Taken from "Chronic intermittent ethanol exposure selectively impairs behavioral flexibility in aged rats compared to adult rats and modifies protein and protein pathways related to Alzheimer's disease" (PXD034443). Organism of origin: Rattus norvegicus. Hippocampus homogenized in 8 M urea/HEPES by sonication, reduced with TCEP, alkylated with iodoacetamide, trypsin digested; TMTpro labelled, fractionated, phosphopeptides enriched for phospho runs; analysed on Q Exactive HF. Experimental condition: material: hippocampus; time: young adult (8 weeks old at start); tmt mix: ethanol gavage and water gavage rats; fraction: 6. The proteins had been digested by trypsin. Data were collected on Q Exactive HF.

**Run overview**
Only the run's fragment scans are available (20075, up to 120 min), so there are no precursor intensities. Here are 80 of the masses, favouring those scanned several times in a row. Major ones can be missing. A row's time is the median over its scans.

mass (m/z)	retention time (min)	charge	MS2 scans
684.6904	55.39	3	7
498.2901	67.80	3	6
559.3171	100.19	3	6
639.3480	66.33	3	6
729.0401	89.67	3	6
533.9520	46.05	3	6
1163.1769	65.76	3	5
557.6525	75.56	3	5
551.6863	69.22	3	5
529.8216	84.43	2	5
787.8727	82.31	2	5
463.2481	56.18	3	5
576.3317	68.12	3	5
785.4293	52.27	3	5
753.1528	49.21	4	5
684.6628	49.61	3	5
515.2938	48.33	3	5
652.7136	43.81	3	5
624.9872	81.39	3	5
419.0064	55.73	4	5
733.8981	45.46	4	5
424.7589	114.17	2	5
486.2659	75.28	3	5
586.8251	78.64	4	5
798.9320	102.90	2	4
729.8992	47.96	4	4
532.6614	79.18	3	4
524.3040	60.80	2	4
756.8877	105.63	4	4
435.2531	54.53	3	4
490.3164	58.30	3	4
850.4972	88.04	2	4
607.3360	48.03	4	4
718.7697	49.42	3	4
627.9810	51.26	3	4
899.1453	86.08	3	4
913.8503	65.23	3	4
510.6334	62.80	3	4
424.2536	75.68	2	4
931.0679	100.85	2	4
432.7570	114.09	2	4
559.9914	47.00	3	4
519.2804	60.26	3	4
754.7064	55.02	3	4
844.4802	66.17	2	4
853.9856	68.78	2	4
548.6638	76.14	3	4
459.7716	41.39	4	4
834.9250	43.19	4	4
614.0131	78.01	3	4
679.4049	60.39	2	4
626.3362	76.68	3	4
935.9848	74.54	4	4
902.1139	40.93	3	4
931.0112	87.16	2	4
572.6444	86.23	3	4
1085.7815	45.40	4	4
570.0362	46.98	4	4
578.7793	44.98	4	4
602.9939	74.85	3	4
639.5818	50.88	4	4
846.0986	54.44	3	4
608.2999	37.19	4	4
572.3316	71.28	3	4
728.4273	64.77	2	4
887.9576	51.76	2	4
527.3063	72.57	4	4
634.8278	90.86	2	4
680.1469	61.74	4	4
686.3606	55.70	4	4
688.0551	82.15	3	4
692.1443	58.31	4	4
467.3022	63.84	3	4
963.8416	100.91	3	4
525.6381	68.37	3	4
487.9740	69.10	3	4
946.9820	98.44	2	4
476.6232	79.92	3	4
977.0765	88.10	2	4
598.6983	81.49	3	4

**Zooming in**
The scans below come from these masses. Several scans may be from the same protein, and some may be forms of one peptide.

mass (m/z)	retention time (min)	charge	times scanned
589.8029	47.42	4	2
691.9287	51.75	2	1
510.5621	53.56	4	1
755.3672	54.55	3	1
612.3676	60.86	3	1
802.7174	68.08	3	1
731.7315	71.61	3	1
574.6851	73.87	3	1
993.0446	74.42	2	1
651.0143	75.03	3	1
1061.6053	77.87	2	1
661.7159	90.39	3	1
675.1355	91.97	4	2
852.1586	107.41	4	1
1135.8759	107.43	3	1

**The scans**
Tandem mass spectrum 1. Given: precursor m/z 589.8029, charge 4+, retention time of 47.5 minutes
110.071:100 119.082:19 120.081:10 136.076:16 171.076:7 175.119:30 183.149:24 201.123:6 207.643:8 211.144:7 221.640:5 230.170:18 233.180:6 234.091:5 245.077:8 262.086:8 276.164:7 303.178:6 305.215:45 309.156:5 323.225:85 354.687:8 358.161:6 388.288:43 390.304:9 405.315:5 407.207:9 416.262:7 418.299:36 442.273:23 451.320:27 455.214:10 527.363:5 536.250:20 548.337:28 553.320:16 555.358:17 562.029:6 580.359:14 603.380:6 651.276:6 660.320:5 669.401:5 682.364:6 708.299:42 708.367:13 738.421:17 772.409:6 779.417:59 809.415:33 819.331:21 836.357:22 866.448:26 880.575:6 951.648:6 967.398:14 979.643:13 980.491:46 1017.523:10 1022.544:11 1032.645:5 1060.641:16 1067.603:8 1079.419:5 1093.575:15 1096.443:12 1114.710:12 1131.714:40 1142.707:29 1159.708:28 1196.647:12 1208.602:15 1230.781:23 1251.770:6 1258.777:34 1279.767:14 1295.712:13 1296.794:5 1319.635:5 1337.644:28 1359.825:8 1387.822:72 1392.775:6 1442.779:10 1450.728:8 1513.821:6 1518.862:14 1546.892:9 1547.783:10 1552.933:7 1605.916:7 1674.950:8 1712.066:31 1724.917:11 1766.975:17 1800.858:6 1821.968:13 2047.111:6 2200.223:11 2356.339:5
Ion assignments: y(1) 175.119; y(2) 303.178; y(3) 416.262; y(4) 553.320; y(5) 682.364; y(6) 779.417; y(7) 866.448; y(8) 980.491; y(9) 1093.575; y(10) 1208.602; y(11) 1337.644; y(12) 1450.728; y(13) 1547.783; b(2) 262.086; b(4) 809.415; y(11)-H2O 1319.635; y(11)-H2O++ 660.320; a(2) 234.091; int IED 358.161; int DPIE 455.214; int C[+57.0215]K[+304.2071]D 708.367; imm(H) 110.071; tag ion 305.215
What it could be:
  TC[+57.0215]K[+304.2071]DPIEDINSPEHIQR (near certain, 99%)
From: Gamma-aminobutyric acid type B receptor subunit 2 (Gabbr2, O88871)

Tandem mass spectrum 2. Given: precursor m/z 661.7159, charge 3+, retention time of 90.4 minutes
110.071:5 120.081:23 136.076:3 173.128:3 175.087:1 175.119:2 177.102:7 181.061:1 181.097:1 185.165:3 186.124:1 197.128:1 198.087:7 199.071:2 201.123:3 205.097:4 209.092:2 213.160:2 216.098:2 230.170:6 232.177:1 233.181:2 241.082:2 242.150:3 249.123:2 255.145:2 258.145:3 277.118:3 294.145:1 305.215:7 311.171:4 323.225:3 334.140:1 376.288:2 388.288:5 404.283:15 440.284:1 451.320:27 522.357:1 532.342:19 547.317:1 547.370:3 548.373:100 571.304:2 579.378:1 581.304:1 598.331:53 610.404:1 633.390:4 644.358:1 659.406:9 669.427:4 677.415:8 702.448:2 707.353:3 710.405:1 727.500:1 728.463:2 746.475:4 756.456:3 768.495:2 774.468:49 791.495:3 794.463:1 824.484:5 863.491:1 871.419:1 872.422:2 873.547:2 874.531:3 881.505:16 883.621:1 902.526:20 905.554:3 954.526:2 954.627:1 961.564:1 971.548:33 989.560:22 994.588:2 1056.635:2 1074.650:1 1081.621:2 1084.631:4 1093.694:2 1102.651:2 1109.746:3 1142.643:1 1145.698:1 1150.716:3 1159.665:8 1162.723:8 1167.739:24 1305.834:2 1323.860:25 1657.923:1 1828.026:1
Ion assignments: y(1) 451.320; y(2) 548.373; y(3) 677.415; y(4) 824.484; y(5) 881.505; y(6) 994.588; y(7) 1081.621; b(1) 404.283; b(2) 532.342; b(4) 774.468; b(5) 902.526; b(6) 989.560; b(7) 1102.651; b(8) 1159.665; y(3)-H2O 659.406; y(5)-H2O 863.491; b(3)-NH3 644.358; b(4)-H2O 756.456; b(6)-H2O 971.548; b(7)-H2O 1084.631; b(8)-NH3 1142.643; a(1) 376.288; a(3) 633.390; a(4) 746.475; a(5) 874.531; a(6) 961.564; a(7) 1074.650; int SL-CO 173.128; int GF-CO 177.102; int QS-H2O 198.087; int SL 201.123; int GF 205.097; int QS 216.098; int LQ 242.150; int FE-CO 249.123; int SLG 258.145; int FE 277.118; int GFE 334.140; imm(F) 120.081; tag ion 305.215
What it could be:
  [+304.2071]-VQELQSLGFEPK[+304.2071] (near certain, 99%)
From: RBR-type E3 ubiquitin transferase (Rnf31, E9PU29)

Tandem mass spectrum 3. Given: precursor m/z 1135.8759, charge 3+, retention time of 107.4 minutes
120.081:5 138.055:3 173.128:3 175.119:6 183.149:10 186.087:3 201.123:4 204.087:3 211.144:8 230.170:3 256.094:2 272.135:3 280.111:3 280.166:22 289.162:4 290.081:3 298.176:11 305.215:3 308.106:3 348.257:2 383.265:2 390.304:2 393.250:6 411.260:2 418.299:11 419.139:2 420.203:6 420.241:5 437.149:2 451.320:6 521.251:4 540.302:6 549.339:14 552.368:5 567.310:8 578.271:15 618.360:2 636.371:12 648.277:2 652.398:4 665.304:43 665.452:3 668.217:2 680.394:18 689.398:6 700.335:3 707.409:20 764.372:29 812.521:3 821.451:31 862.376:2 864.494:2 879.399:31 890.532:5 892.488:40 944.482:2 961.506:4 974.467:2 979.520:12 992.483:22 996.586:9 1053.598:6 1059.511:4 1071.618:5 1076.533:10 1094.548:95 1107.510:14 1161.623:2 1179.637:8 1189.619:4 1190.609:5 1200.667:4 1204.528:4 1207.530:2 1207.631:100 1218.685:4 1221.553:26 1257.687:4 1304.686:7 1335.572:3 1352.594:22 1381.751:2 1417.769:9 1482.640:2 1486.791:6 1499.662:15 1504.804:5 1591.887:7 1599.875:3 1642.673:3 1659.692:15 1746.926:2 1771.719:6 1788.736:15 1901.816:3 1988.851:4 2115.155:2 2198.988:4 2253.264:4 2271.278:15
Ion assignments: y(1) 175.119; y(2) 289.162; y(3) 420.203; y(4) 521.251; y(5) 578.271; y(6) 665.304; y(7) 764.372; y(8) 879.399; y(9) 992.483; y(10) 1107.510; y(11) 1221.553; y(12) 1352.594; y(13) 1499.662; y(14) 1659.692; y(15) 1788.736; y(16) 1901.816; y(17) 1988.851; y(19) 2198.988; b(1) 418.299; b(2) 549.339; b(3) 636.371; b(4) 707.409; b(5) 821.451; b(6) 892.488; b(7) 979.520; b(8) 1094.548; b(9) 1207.631; b(10) 1304.686; b(11) 1417.769; b(12) 1504.804; b(14) 1746.926; y(2)-NH3 272.135; y(6)-NH3 648.277; y(8)-NH3 862.376; y(9)-H2O 974.467; y(11)-NH3 1204.528; y(12)-NH3 1335.572; y(13)-NH3 1482.640; y(14)-NH3 1642.673; y(15)-NH3 1771.719; b(3)-H2O 618.360; b(4)-H2O 689.398; b(7)-H2O 961.506; b(8)-H2O 1076.533; b(9)-H2O 1189.619; b(9)-NH3 1190.609; b(12)-H2O 1486.791; b(13)-H2O 1599.875; a(1) 390.304; a(6) 864.494; a(9) 1179.637; int LS-CO 173.128; int LP-CO 183.149; int AN 186.087; int LS 201.123; int LP 211.144; int C[+57.0215]F-CO 280.111; int PLS-H2O 280.166; int EC[+57.0215] 290.081; int PLS 298.176; int C[+57.0215]F 308.106; int LPLS 411.260; int EC[+57.0215]F-H2O 419.139; int EC[+57.0215]F 437.149; int PLSIE 540.302; int PLSIEC[+57.0215] 700.335; imm(F) 120.081; tag ion 305.215
What it could be:
  [+304.2071]-LMSANASDLPLSIEC[+57.0215]FMNDIDVSGTMNR (near certain, 99%)
From: Heat shock 70 kDa protein 4 (Hspa4, O88600)

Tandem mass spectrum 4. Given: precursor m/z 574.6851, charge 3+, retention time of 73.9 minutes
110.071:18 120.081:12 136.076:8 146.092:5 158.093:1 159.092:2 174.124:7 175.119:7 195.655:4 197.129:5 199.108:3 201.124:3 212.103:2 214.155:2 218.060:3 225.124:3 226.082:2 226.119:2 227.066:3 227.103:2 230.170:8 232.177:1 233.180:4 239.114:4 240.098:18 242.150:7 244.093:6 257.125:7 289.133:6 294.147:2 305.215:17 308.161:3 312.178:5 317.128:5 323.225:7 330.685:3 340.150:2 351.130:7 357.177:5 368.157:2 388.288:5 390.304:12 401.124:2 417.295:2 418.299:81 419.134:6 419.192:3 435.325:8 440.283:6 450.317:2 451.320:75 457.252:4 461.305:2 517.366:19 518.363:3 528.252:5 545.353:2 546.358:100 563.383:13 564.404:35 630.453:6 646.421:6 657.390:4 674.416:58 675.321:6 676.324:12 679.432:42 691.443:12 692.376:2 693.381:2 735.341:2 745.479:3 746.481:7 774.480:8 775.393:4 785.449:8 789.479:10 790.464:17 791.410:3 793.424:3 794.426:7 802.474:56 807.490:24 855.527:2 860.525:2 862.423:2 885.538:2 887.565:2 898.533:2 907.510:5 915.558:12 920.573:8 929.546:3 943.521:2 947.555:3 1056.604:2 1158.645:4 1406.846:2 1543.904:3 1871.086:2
Ion assignments: y(1) 451.320; y(2) 564.404; y(3) 679.432; y(4) 807.490; y(5) 920.573; b(1) 418.299; b(2) 546.358; b(3) 674.416; b(4) 802.474; b(5) 915.558; b(7) 1158.645; y(4)-H2O 789.479; y(4)-NH3 790.464; b(3)-NH3 657.390; b(4)-NH3 785.449; b(5)-NH3 898.533; a(1) 390.304; a(2) 518.363; a(3) 646.421; a(4) 774.480; a(5) 887.565; int QL-CO 214.155; int QL 242.150; int QD 244.093; int QQ 257.125; int LQD 357.177; tag ion 305.215
What it could be:
  [+304.2071]-LQQQLQDIK[+304.2071] (near certain, 99%)
From: E3 ubiquitin-protein ligase MIB1 (Mib1, D3ZUV2)
Apparently also in the isolation window: [+304.2071]-IVLDNSVFSEHR, charge 3, m/z 573.98; its peaks: y(1) 175.119; y(2) 312.178; b(2) 517.366; y(4) 528.252; b(3) 630.453; y(5) 675.321; b(4) 745.479

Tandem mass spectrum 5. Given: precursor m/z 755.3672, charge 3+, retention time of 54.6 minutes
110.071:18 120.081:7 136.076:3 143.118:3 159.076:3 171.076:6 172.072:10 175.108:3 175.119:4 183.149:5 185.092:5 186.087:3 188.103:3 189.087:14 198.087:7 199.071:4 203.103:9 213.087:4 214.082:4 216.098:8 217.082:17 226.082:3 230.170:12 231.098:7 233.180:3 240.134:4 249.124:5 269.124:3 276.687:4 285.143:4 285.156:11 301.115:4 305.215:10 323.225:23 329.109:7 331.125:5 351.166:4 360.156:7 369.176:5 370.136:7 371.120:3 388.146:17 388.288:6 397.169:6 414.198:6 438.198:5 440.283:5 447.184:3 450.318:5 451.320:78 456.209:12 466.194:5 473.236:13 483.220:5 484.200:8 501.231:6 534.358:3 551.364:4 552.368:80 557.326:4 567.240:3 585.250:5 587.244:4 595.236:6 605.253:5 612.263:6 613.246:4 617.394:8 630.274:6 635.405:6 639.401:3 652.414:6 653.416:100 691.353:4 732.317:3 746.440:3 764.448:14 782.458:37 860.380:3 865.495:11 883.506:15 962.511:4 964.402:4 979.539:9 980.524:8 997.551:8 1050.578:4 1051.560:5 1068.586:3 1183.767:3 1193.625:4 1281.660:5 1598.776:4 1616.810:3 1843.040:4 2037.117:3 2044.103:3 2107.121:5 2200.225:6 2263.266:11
Ion assignments: y(1) 451.320; y(2) 552.368; y(2)++ 276.687; y(3) 653.416; y(4) 782.458; y(5) 883.506; y(6) 997.551; y(7) 1068.586; b(2) 217.082; b(3) 331.125; b(4) 388.146; b(5) 501.231; b(6) 630.274; y(2)-H2O 534.358; y(3)-H2O 635.405; y(4)-H2O 764.448; y(5)-H2O 865.495; y(6)-H2O 979.539; y(6)-NH3 980.524; y(7)-H2O 1050.578; y(7)-NH3 1051.560; y(10)-H2O 1281.660; y(13)-H2O 1616.810; b(2)-H2O 199.071; b(4)-H2O 370.136; b(4)-NH3 371.120; b(5)-H2O 483.220; b(5)-NH3 484.200; b(6)-H2O 612.263; b(6)-NH3 613.246; b(8)-H2O 860.380; a(2) 189.087; a(5) 473.236; int SA 159.076; int NG 172.072; int TT-CO 175.108; int TT-H2O 185.092; int AN 186.087; int NT-CO 188.103; int NT-H2O 198.087; int TT 203.103; int TE-H2O 213.087; int NT 216.098; int TE 231.098; int FT 249.124; int NGL 285.156; int ENG 301.115; int ENGL 414.198; imm(F) 120.081; tag ion 305.215
What it could be:
  SENGLEFTSSGSANTETTK[+304.2071] (near certain, 99%)
From: Non-selective voltage-gated ion channel VDAC1 (Vdac1, Q9Z2L0)

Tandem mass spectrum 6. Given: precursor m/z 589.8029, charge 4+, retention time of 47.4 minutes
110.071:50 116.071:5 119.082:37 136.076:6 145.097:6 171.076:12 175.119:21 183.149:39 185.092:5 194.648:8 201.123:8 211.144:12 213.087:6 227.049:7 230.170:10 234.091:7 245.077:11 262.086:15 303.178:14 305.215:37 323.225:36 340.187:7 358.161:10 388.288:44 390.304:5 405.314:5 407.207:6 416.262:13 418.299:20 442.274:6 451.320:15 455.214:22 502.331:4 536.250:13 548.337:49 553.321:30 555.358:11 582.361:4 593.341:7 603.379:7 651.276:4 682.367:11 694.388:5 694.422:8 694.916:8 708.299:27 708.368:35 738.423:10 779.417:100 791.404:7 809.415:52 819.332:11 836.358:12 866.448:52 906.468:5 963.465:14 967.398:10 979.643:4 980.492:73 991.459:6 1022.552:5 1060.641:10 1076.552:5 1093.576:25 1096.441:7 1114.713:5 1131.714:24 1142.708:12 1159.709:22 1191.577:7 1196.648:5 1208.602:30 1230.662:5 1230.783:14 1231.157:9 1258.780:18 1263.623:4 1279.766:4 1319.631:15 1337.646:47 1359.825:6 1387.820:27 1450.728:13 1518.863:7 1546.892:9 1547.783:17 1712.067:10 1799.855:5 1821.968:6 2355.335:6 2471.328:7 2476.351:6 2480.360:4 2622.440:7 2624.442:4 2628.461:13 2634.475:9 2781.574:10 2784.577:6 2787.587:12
The same precursor as scan 1 and at about the same time. Shared peaks include that scan's y(6), y(7), y(8), y(9), y(10), y(11), y(12) and y(13).
Ion assignments: y(1) 175.119; y(2) 303.178; y(3) 416.262; y(4) 553.321; y(5) 682.367; y(6) 779.417; y(7) 866.448; y(8) 980.492; y(9) 1093.576; y(10) 1208.602; y(11) 1337.646; y(12) 1450.728; y(13) 1547.783; b(2) 262.086; b(3) 694.388; b(4) 809.415; b(5) 906.468; b(8) 1263.623; y(8)-NH3 963.465; y(9)-NH3 1076.552; y(10)-NH3 1191.577; y(11)-H2O 1319.631; b(4)-H2O 791.404; a(2) 234.091; int PI-CO 183.149; int SP 185.092; int PI 211.144; int DP 213.087; int ED 245.077; int PIE 340.187; int IED 358.161; int DPIE 455.214; int K[+304.2071]D 548.337; int C[+57.0215]K[+304.2071] 593.341; int C[+57.0215]K[+304.2071]D 708.368; imm(H) 110.071; tag ion 305.215
What it could be:
  TC[+57.0215]K[+304.2071]DPIEDINSPEHIQR (near certain, 99%)
From: Gamma-aminobutyric acid type B receptor subunit 2 (Gabbr2, O88871)

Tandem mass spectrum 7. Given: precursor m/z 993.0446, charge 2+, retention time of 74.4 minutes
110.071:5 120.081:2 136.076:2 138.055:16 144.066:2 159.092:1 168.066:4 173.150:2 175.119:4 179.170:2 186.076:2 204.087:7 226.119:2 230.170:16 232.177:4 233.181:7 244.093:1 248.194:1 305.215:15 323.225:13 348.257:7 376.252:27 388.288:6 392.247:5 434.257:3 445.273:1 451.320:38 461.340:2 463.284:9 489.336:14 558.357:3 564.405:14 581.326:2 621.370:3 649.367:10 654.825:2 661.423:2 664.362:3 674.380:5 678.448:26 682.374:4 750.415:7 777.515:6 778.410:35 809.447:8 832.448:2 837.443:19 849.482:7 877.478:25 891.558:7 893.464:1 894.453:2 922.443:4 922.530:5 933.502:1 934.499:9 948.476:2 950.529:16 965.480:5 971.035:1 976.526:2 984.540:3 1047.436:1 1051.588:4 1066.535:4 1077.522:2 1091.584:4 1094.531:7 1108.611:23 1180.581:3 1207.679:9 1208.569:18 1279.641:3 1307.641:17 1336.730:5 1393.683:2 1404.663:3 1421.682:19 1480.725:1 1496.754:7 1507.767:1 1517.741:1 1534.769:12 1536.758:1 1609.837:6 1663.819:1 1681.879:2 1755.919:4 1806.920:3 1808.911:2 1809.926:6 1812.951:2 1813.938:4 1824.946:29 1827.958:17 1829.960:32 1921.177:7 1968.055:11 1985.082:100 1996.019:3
Ion assignments: y(1) 451.320; y(2) 564.405; y(3) 678.448; y(4) 777.515; y(5) 891.558; y(6) 1051.588; y(7) 1108.611; y(8) 1207.679; y(9) 1336.730; y(10) 1496.754; y(11) 1609.837; b(1) 376.252; b(2) 489.336; b(3) 649.367; b(4) 778.410; b(5) 877.478; b(6) 934.499; b(7) 1094.531; b(8) 1208.569; b(9) 1307.641; b(10) 1421.682; b(11) 1534.769; y(3)-NH3 661.423; y(7)-NH3 1091.584; b(10)-NH3 1404.663; b(11)-NH3 1517.741; a(1) 348.257; a(2) 461.340; a(3) 621.370; a(4) 750.415; a(5) 849.482; a(7) 1066.535; a(8) 1180.581; a(9) 1279.641; a(10) 1393.683; precursor-NH3++ 984.540; precursor 1985.082; tag ion 305.215
What it could be:
  [+304.2071]-ALC[+57.0215]EVGC[+57.0215]NVNIK[+304.2071] (near certain, 99%)
From: Death-associated protein kinase 1 (Dapk1, A0A0G2K5V8)

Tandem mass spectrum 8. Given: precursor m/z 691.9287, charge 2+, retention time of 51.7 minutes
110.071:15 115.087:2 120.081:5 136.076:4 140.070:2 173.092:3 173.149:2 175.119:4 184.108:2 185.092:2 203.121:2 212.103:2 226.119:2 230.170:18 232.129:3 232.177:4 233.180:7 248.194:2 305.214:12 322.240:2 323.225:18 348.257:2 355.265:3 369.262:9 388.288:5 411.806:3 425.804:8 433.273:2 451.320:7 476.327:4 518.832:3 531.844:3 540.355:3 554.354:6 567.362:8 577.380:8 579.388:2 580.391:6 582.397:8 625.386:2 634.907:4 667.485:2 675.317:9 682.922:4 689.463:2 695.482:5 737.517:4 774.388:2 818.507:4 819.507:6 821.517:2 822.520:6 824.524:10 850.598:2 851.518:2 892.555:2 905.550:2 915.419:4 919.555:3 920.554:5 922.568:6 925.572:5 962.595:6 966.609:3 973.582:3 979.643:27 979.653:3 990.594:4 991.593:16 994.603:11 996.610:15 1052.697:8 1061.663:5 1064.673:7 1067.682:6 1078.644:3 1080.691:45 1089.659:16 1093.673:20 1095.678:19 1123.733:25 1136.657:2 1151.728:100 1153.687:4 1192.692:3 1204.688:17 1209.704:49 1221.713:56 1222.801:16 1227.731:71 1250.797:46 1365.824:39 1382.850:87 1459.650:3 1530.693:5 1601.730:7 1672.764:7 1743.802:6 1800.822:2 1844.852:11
Ion assignments: y(2) 232.129; b(1) 737.517; b(2) 850.598; b(3) 979.643; b(4) 1080.691; b(5) 1151.728; b(6) 1250.797; b(4)-H2O++ 531.844; b(5)-H2O++ 567.362; a(4) 1052.697; a(5) 1123.733; a(6) 1222.801; precursor-H2O++ 682.922; precursor 1382.850; tag ion 305.214
What it could be:
  [+304.2071]-K[+304.2071]LETAVN (very likely, 90%)
From: Non-selective voltage-gated ion channel VDAC1 (Vdac1, Q9Z2L0)

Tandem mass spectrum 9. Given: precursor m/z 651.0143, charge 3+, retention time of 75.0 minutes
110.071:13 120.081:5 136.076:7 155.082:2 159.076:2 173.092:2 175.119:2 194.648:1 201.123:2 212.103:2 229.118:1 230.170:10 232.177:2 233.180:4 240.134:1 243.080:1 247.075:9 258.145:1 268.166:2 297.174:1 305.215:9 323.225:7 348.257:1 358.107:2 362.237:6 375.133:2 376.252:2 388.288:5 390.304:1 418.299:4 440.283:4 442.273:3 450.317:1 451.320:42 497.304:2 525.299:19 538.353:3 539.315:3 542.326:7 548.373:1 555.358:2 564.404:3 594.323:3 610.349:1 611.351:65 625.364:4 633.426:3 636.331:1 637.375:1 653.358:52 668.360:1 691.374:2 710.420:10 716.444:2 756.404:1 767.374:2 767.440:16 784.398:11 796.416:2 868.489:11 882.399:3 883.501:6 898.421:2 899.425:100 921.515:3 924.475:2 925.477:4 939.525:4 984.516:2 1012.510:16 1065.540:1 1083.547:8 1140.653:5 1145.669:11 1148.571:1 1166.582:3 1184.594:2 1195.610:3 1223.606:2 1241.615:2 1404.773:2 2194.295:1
Ion assignments: y(1) 451.320; y(2) 611.351; y(3) 710.420; y(4) 767.440; y(5) 868.489; y(6) 939.525; b(1) 362.237; b(2) 525.299; b(3) 653.358; b(4) 784.398; b(5) 899.425; b(6) 1012.510; b(7) 1083.547; b(8) 1184.594; b(9) 1241.615; y(2)-NH3 594.323; y(6)-H2O 921.515; b(3)-NH3 636.331; b(4)-NH3 767.374; b(5)-NH3 882.399; b(7)-H2O 1065.540; b(8)-H2O 1166.582; b(9)-H2O 1223.606; a(2) 497.304; a(3) 625.364; a(4) 756.404; a(6) 984.516; int AT-H2O 155.082; int TG 159.076; int AT 173.092; int DL-CO 201.123; int DL 229.118; int TGV-H2O 240.134; int MD 247.075; int TGV 258.145; int QMD 375.133; imm(Y) 136.076; tag ion 305.215
What it could be:
  [+304.2071]-GYQMDLATGVC[+57.0215]K[+304.2071] (near certain, 99%)
From: Very low-density lipoprotein receptor (Vldlr, P98166)

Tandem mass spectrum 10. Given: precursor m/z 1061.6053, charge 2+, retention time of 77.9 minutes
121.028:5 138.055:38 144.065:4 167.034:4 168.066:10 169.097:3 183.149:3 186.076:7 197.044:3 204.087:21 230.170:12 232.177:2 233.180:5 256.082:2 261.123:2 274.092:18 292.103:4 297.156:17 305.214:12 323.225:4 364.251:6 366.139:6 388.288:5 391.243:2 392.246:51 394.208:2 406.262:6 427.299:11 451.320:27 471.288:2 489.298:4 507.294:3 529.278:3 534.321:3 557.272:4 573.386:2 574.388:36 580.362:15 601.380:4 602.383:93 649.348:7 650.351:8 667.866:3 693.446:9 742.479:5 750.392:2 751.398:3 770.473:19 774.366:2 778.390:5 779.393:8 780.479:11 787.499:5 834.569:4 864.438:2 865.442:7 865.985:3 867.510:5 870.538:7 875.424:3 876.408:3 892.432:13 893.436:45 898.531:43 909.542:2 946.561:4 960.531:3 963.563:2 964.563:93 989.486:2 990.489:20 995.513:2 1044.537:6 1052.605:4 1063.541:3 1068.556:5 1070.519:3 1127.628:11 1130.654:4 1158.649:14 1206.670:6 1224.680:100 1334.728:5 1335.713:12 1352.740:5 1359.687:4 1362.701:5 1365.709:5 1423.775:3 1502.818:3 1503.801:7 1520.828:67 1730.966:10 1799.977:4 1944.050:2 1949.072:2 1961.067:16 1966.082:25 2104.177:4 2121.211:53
Ion assignments: y(1) 451.320; y(2) 580.362; y(3) 693.446; y(4) 780.479; y(5) 867.510; y(6) 964.563; y(7) 1127.628; y(8) 1224.680; y(9) 1352.740; y(10) 1423.775; y(11) 1520.828; y(13) 1730.966; y(13)++ 865.985; b(1) 392.246; b(2) 489.298; b(3) 602.383; b(5) 770.473; b(6) 898.531; b(8) 1158.649; y(6)-H2O 946.561; y(8)-H2O 1206.670; y(9)-H2O 1334.728; y(9)-NH3 1335.713; y(9)-H2O++ 667.866; y(11)-H2O 1502.818; y(11)-NH3 1503.801; b(2)-H2O 471.288; a(1) 364.251; a(3) 574.388; a(5) 742.479; a(6) 870.538; a(8) 1130.654; precursor-H2O++ 1052.605; int PA 169.097; int PY 261.123; int PAQ 297.156; int PAQP 394.208; int PIPAQ 507.294; int PAQPY 557.272; tag ion 305.214
What it could be:
  [+304.2071]-SPIPAQPYPSSLEK[+304.2071] (near certain, 99%)
From: RBR-type E3 ubiquitin transferase (Rnf31, E9PU29)

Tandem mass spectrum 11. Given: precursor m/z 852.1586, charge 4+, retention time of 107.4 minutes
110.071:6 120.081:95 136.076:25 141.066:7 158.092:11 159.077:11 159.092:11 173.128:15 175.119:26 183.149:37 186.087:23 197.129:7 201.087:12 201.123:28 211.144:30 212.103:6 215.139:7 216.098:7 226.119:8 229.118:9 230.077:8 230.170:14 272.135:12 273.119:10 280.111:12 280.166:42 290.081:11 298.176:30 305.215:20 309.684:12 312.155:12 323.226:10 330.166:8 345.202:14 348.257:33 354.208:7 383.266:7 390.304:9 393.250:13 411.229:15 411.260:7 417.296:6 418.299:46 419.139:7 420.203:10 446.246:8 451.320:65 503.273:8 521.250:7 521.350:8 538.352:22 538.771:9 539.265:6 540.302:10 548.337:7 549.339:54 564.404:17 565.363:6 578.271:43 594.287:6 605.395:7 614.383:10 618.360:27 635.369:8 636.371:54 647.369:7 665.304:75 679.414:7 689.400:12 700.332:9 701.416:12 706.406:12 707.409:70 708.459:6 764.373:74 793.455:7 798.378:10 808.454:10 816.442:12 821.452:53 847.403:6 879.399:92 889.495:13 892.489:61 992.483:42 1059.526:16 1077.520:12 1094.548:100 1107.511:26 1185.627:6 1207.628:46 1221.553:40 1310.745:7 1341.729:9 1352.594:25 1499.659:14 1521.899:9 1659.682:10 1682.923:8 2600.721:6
Same neutral mass as scan 3, at another charge and at about the same time. Shared peaks include scan 3's y(7), y(8), y(9), y(10), y(11), y(12), y(13) and y(14).
Ion assignments: y(1) 175.119; y(3) 420.203; y(4) 521.250; y(5) 578.271; y(6) 665.304; y(7) 764.373; y(8) 879.399; y(9) 992.483; y(10) 1107.511; y(11) 1221.553; y(12) 1352.594; y(13) 1499.659; y(14) 1659.682; b(1) 418.299; b(2) 549.339; b(3) 636.371; b(4) 707.409; b(5) 821.452; b(6) 892.489; b(8) 1094.548; b(9) 1207.628; y(1)-NH3 158.092; y(2)-NH3 272.135; b(3)-H2O 618.360; b(4)-H2O 689.400; b(8)-NH3 1077.520; a(1) 390.304; a(2) 521.350; a(4) 679.414; a(5) 793.455; int SA-H2O 141.066; int SA 159.077; int LS-CO 173.128; int LP-CO 183.149; int AN 186.087; int LS 201.123; int LP 211.144; int DL 229.118; int ND 230.077; int SAN 273.119; int PLS-H2O 280.166; int EC[+57.0215] 290.081; int PLS 298.176; int SIE-H2O 312.155; int SIE 330.166; int LPLS 411.260; int PLSIE 540.302; int PLSIEC[+57.0215] 700.332; imm(F) 120.081; tag ion 305.215
What it could be:
  [+304.2071]-LMSANASDLPLSIEC[+57.0215]FMNDIDVSGTMNR (near certain, 99%)
From: Heat shock 70 kDa protein 4 (Hspa4, O88600)

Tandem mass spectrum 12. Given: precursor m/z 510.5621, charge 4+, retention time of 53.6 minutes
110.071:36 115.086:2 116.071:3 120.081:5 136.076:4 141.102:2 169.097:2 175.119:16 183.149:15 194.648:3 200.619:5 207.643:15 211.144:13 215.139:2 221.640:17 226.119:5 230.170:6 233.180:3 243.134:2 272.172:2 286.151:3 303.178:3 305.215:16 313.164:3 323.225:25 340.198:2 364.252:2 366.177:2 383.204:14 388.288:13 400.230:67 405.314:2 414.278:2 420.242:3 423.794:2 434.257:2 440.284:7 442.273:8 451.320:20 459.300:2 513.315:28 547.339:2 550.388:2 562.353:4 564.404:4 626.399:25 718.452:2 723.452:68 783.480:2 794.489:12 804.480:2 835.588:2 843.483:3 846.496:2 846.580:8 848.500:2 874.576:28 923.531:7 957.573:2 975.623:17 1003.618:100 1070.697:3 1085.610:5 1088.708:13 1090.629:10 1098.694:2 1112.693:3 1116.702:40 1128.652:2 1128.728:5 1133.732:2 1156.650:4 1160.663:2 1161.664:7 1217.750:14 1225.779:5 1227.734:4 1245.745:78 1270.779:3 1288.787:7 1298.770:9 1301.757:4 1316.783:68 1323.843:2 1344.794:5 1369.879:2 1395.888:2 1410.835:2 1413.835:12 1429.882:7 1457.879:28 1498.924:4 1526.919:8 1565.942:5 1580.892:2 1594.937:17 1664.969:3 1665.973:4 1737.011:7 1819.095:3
Ion assignments: y(1) 175.119; y(2) 303.178; y(3) 400.230; y(3)++ 200.619; y(4) 513.315; y(5) 626.399; y(6) 723.452; y(7) 794.489; y(8) 923.531; b(1) 442.273; b(1)++ 221.640; b(2) 874.576; b(3) 1003.618; b(4) 1116.702; b(5) 1245.745; b(6) 1316.783; b(7) 1413.835; b(8) 1526.919; b(9)+++ 547.339; y(2)-NH3 286.151; y(3)-NH3 383.204; b(4)-H2O 1098.694; b(5)-H2O 1227.734; b(6)-H2O 1298.770; a(1) 414.278; a(2) 846.580; a(3) 975.623; a(4) 1088.708; a(5) 1217.750; a(6) 1288.787; a(8) 1498.924; int AP-CO 141.102; int AP 169.097; int PL-CO 183.149; int PL 211.144; int EL-CO 215.139; int PQ 226.119; int EL 243.134; int K[+304.2071]E 562.353; int K[+304.2071]ELE 804.480; imm(H) 110.071; tag ion 305.215
What it could be:
  [+304.2071]-HK[+304.2071]ELEAPLIPQR (near certain, 99%)
From: Adhesion G protein-coupled receptor L2 (Adgrl2, O88923)

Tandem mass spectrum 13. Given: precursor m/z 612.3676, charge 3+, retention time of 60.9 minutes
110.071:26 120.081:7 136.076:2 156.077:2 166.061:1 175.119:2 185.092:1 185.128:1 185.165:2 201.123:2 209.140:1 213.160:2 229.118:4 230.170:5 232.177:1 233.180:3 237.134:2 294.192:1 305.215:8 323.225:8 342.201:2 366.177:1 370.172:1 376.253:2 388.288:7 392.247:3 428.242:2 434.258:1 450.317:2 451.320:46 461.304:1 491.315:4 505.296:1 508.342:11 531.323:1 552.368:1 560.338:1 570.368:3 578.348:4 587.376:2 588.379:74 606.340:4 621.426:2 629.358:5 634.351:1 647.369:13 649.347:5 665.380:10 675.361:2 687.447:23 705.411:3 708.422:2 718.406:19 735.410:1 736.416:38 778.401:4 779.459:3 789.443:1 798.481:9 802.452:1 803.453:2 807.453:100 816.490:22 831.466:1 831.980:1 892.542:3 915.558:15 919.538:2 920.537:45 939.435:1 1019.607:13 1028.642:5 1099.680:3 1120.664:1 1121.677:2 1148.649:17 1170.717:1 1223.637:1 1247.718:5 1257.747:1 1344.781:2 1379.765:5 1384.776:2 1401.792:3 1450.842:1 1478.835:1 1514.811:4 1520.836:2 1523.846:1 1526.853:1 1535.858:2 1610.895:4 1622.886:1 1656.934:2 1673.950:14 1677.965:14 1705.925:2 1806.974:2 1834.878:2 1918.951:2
Ion assignments: y(1) 451.320; y(2) 588.379; y(3) 687.447; y(4) 816.490; y(5) 915.558; y(6) 1028.642; y(7) 1099.680; y(8) 1170.717; y(9) 1257.747; y(10) 1344.781; b(1) 392.247; b(2) 491.315; b(3) 578.348; b(4) 665.380; b(5) 736.416; b(6) 807.453; b(7) 920.537; b(8) 1019.607; b(9) 1148.649; b(10) 1247.718; b(11) 1384.776; y(2)-H2O 570.368; y(4)-H2O 798.481; b(3)-H2O 560.338; b(4)-H2O 647.369; b(5)-H2O 718.406; b(6)-H2O 789.443; a(5) 708.422; a(6) 779.459; a(7) 892.542; int AL 185.128; int LV-CO 185.165; int VE-CO 201.123; int VH-CO 209.140; int LV 213.160; int VE 229.118; int VH 237.134; int LVE 342.201; int EVH 366.177; imm(H) 110.071; tag ion 305.215
What it could be:
  [+304.2071]-SVSSAALVEVHK[+304.2071] (near certain, 99%)
From: Heat shock 70 kDa protein 4 (Hspa4, O88600)

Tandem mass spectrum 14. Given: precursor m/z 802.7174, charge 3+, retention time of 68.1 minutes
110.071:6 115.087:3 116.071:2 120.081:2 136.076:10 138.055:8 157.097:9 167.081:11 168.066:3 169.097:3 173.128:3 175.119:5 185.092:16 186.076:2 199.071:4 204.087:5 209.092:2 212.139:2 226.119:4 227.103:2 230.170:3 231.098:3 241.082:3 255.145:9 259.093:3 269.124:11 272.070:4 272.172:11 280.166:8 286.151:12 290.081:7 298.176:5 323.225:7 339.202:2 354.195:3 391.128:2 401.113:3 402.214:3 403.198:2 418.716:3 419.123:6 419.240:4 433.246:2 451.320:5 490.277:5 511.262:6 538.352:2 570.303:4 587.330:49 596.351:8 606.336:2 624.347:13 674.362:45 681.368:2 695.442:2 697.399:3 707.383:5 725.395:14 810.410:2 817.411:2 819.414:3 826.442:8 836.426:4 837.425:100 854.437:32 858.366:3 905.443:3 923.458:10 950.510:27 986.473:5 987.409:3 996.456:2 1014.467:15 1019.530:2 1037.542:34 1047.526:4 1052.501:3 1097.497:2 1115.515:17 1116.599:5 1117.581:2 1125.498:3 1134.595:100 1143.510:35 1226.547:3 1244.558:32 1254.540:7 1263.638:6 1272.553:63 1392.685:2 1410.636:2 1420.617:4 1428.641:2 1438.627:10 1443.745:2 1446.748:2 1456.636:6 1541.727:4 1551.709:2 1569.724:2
Ion assignments: y(1) 175.119; y(2) 272.172; y(3) 419.240; y(4) 490.277; y(5) 587.330; y(6) 674.362; y(7) 837.425; y(8) 950.510; y(9) 1037.542; y(10) 1134.595; y(11) 1263.638; y(12) 1392.685; b(2) 286.151; b(4) 511.262; b(5) 624.347; b(6) 725.395; b(7) 854.437; b(8) 1014.467; b(9) 1143.510; b(10) 1272.553; b(12) 1456.636; b(13) 1569.724; y(2)-NH3 255.145; y(3)-NH3 402.214; y(5)-NH3 570.303; y(7)-H2O 819.414; y(9)-H2O 1019.530; b(2)-NH3 269.124; b(5)-H2O 606.336; b(6)-H2O 707.383; b(6)-H2O++ 354.195; b(7)-H2O 836.426; b(7)-H2O++ 418.716; b(8)-H2O 996.456; b(9)-H2O 1125.498; b(10)-H2O 1254.540; b(12)-H2O 1438.627; b(13)-H2O 1551.709; a(5) 596.351; a(6) 697.399; a(7) 826.442; a(8) 986.473; a(9) 1115.515; a(10) 1244.558; a(12) 1428.641; a(13) 1541.727; int PS-CO 157.097; int PS-H2O 167.081; int PA 169.097; int PS 185.092; int EP-H2O 209.092; int PQ 226.119; int EP 227.103; int TE 231.098; int EE-H2O 241.082; int EE 259.093; int EC[+57.0215]-H2O 272.070; int PSI-H2O 280.166; int EC[+57.0215] 290.081; int PSI 298.176; int PQL 339.202; int TEC[+57.0215] 391.128; int EC[+57.0215]E-H2O 401.113; int SPAF 403.198; int EC[+57.0215]E 419.123; imm(F) 120.081; imm(Y) 136.076
What it could be:
  ERPQLTEC[+57.0215]EEPSIYSPAFPR (near certain, 99%)
From: Membrane-associated phosphatidylinositol transfer protein 1 (Pitpnm1, Q5U2N3)

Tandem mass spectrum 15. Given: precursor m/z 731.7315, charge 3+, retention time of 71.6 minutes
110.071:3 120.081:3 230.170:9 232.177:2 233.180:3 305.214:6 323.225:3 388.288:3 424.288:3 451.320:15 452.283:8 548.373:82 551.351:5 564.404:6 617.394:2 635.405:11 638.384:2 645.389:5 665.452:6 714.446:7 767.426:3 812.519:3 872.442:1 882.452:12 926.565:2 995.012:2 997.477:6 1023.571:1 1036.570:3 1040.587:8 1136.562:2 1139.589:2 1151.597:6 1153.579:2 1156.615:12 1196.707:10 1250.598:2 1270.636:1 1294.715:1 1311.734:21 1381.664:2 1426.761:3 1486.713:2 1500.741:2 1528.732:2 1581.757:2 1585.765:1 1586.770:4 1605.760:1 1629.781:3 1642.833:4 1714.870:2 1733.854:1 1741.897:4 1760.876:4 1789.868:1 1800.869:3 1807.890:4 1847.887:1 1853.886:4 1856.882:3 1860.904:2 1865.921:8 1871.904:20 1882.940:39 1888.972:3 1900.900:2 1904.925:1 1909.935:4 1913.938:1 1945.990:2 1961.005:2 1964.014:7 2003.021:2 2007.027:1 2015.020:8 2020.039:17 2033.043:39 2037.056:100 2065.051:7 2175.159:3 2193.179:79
Ion assignments: y(1) 451.320; y(2) 564.404; y(3) 665.452; y(4) 812.519; y(5) 926.565; y(7) 1196.707; y(8) 1311.734; y(9) 1426.761; y(11) 1642.833; y(12) 1741.897; b(1) 452.283; b(2) 551.351; b(3) 638.384; b(4) 767.426; b(5) 882.452; b(6) 997.477; b(7) 1153.579; b(9) 1381.664; b(10) 1528.732; b(11) 1629.781; y(6)-NH3 1023.571; y(8)-NH3 1294.715; b(7)-NH3 1136.562; b(8)-NH3 1250.598; a(1) 424.288; a(10) 1500.741; precursor 2193.179; imm(F) 120.081; tag ion 305.214
What it could be:
  [+304.2071]-FVSEDDRNNFTLK[+304.2071] (near certain, 99%)
From: Heat shock 70 kDa protein 4 (Hspa4, O88600)

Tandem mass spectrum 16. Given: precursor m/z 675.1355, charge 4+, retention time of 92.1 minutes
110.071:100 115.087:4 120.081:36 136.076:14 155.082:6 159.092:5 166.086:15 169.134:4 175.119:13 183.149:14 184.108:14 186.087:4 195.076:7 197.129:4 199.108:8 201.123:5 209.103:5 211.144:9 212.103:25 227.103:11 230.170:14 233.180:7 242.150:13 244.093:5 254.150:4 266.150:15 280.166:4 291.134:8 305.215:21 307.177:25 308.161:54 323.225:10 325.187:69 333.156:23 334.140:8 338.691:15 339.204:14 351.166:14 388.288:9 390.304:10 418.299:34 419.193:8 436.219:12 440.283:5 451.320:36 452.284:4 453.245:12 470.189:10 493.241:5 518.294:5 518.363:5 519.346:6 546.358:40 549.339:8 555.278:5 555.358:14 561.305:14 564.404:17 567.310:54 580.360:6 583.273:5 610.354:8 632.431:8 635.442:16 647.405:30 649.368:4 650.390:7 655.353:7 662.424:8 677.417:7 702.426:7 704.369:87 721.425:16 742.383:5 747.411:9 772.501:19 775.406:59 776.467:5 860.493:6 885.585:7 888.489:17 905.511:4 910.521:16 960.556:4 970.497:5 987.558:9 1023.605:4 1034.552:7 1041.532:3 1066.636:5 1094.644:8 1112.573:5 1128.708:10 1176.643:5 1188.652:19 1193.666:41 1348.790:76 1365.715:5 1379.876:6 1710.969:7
Ion assignments: y(1) 451.320; y(2) 564.404; y(3) 635.442; y(4) 772.501; y(5) 885.585; y(8) 1128.708; y(13) 1710.969; b(1) 452.284; b(2) 567.310; b(3) 704.369; b(4) 775.406; b(5) 888.489; b(6) 987.558; a(4) 747.411; a(5) 860.493; int PEEN 470.189; int PEENI 583.273; imm(H) 110.071; imm(F) 120.081; tag ion 305.215
What it could be:
  [+304.2071]-FDHALVPEENISGVIHALK[+304.2071] (near certain, 99%)
From: Opposite strand transcription unit to Stag3 (Castor2, A6J0K8)

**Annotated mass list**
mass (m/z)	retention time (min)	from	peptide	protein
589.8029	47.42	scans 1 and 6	TC[+57.0215]K[+304.2071]DPIEDINSPEHIQR	Gabbr2
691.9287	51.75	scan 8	[+304.2071]-K[+304.2071]LETAVN	Vdac1
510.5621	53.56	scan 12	[+304.2071]-HK[+304.2071]ELEAPLIPQR	Adgrl2
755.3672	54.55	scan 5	SENGLEFTSSGSANTETTK[+304.2071]	Vdac1
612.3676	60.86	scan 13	[+304.2071]-SVSSAALVEVHK[+304.2071]	Hspa4
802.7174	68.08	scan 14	ERPQLTEC[+57.0215]EEPSIYSPAFPR	Pitpnm1
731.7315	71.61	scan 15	[+304.2071]-FVSEDDRNNFTLK[+304.2071]	Hspa4
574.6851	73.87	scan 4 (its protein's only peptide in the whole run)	[+304.2071]-LQQQLQDIK[+304.2071]	Mib1 (rests on one peptide)
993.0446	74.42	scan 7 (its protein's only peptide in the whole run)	[+304.2071]-ALC[+57.0215]EVGC[+57.0215]NVNIK[+304.2071]	Dapk1 (rests on one peptide)
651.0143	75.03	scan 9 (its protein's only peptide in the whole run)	[+304.2071]-GYQMDLATGVC[+57.0215]K[+304.2071]	Vldlr (rests on one peptide)
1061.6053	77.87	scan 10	[+304.2071]-SPIPAQPYPSSLEK[+304.2071]	Rnf31
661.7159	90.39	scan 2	[+304.2071]-VQELQSLGFEPK[+304.2071]	Rnf31
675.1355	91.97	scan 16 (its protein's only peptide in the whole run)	[+304.2071]-FDHALVPEENISGVIHALK[+304.2071]	Castor2 (rests on one peptide)
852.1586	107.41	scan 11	[+304.2071]-LMSANASDLPLSIEC[+57.0215]FMNDIDVSGTMNR	Hspa4
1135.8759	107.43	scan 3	[+304.2071]-LMSANASDLPLSIEC[+57.0215]FMNDIDVSGTMNR	Hspa4

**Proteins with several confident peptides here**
- Scans 2 and 10: 2 peptides of RBR-type E3 ubiquitin transferase (Rnf31, E9PU29). These scans cover residues 431-444 and 570-581 of its 1062 residues.
- Scans 3, 11, 13 and 15: 3 peptides of Heat shock 70 kDa protein 4 (Hspa4, O88600). These scans cover residues 276-303, 491-502 and 639-651 of its 840 residues.
- Scans 5 and 8: 2 peptides of Non-selective voltage-gated ion channel VDAC1 (Vdac1, Q9Z2L0). These scans cover residues 35-53 and 201-207 of its 283 residues.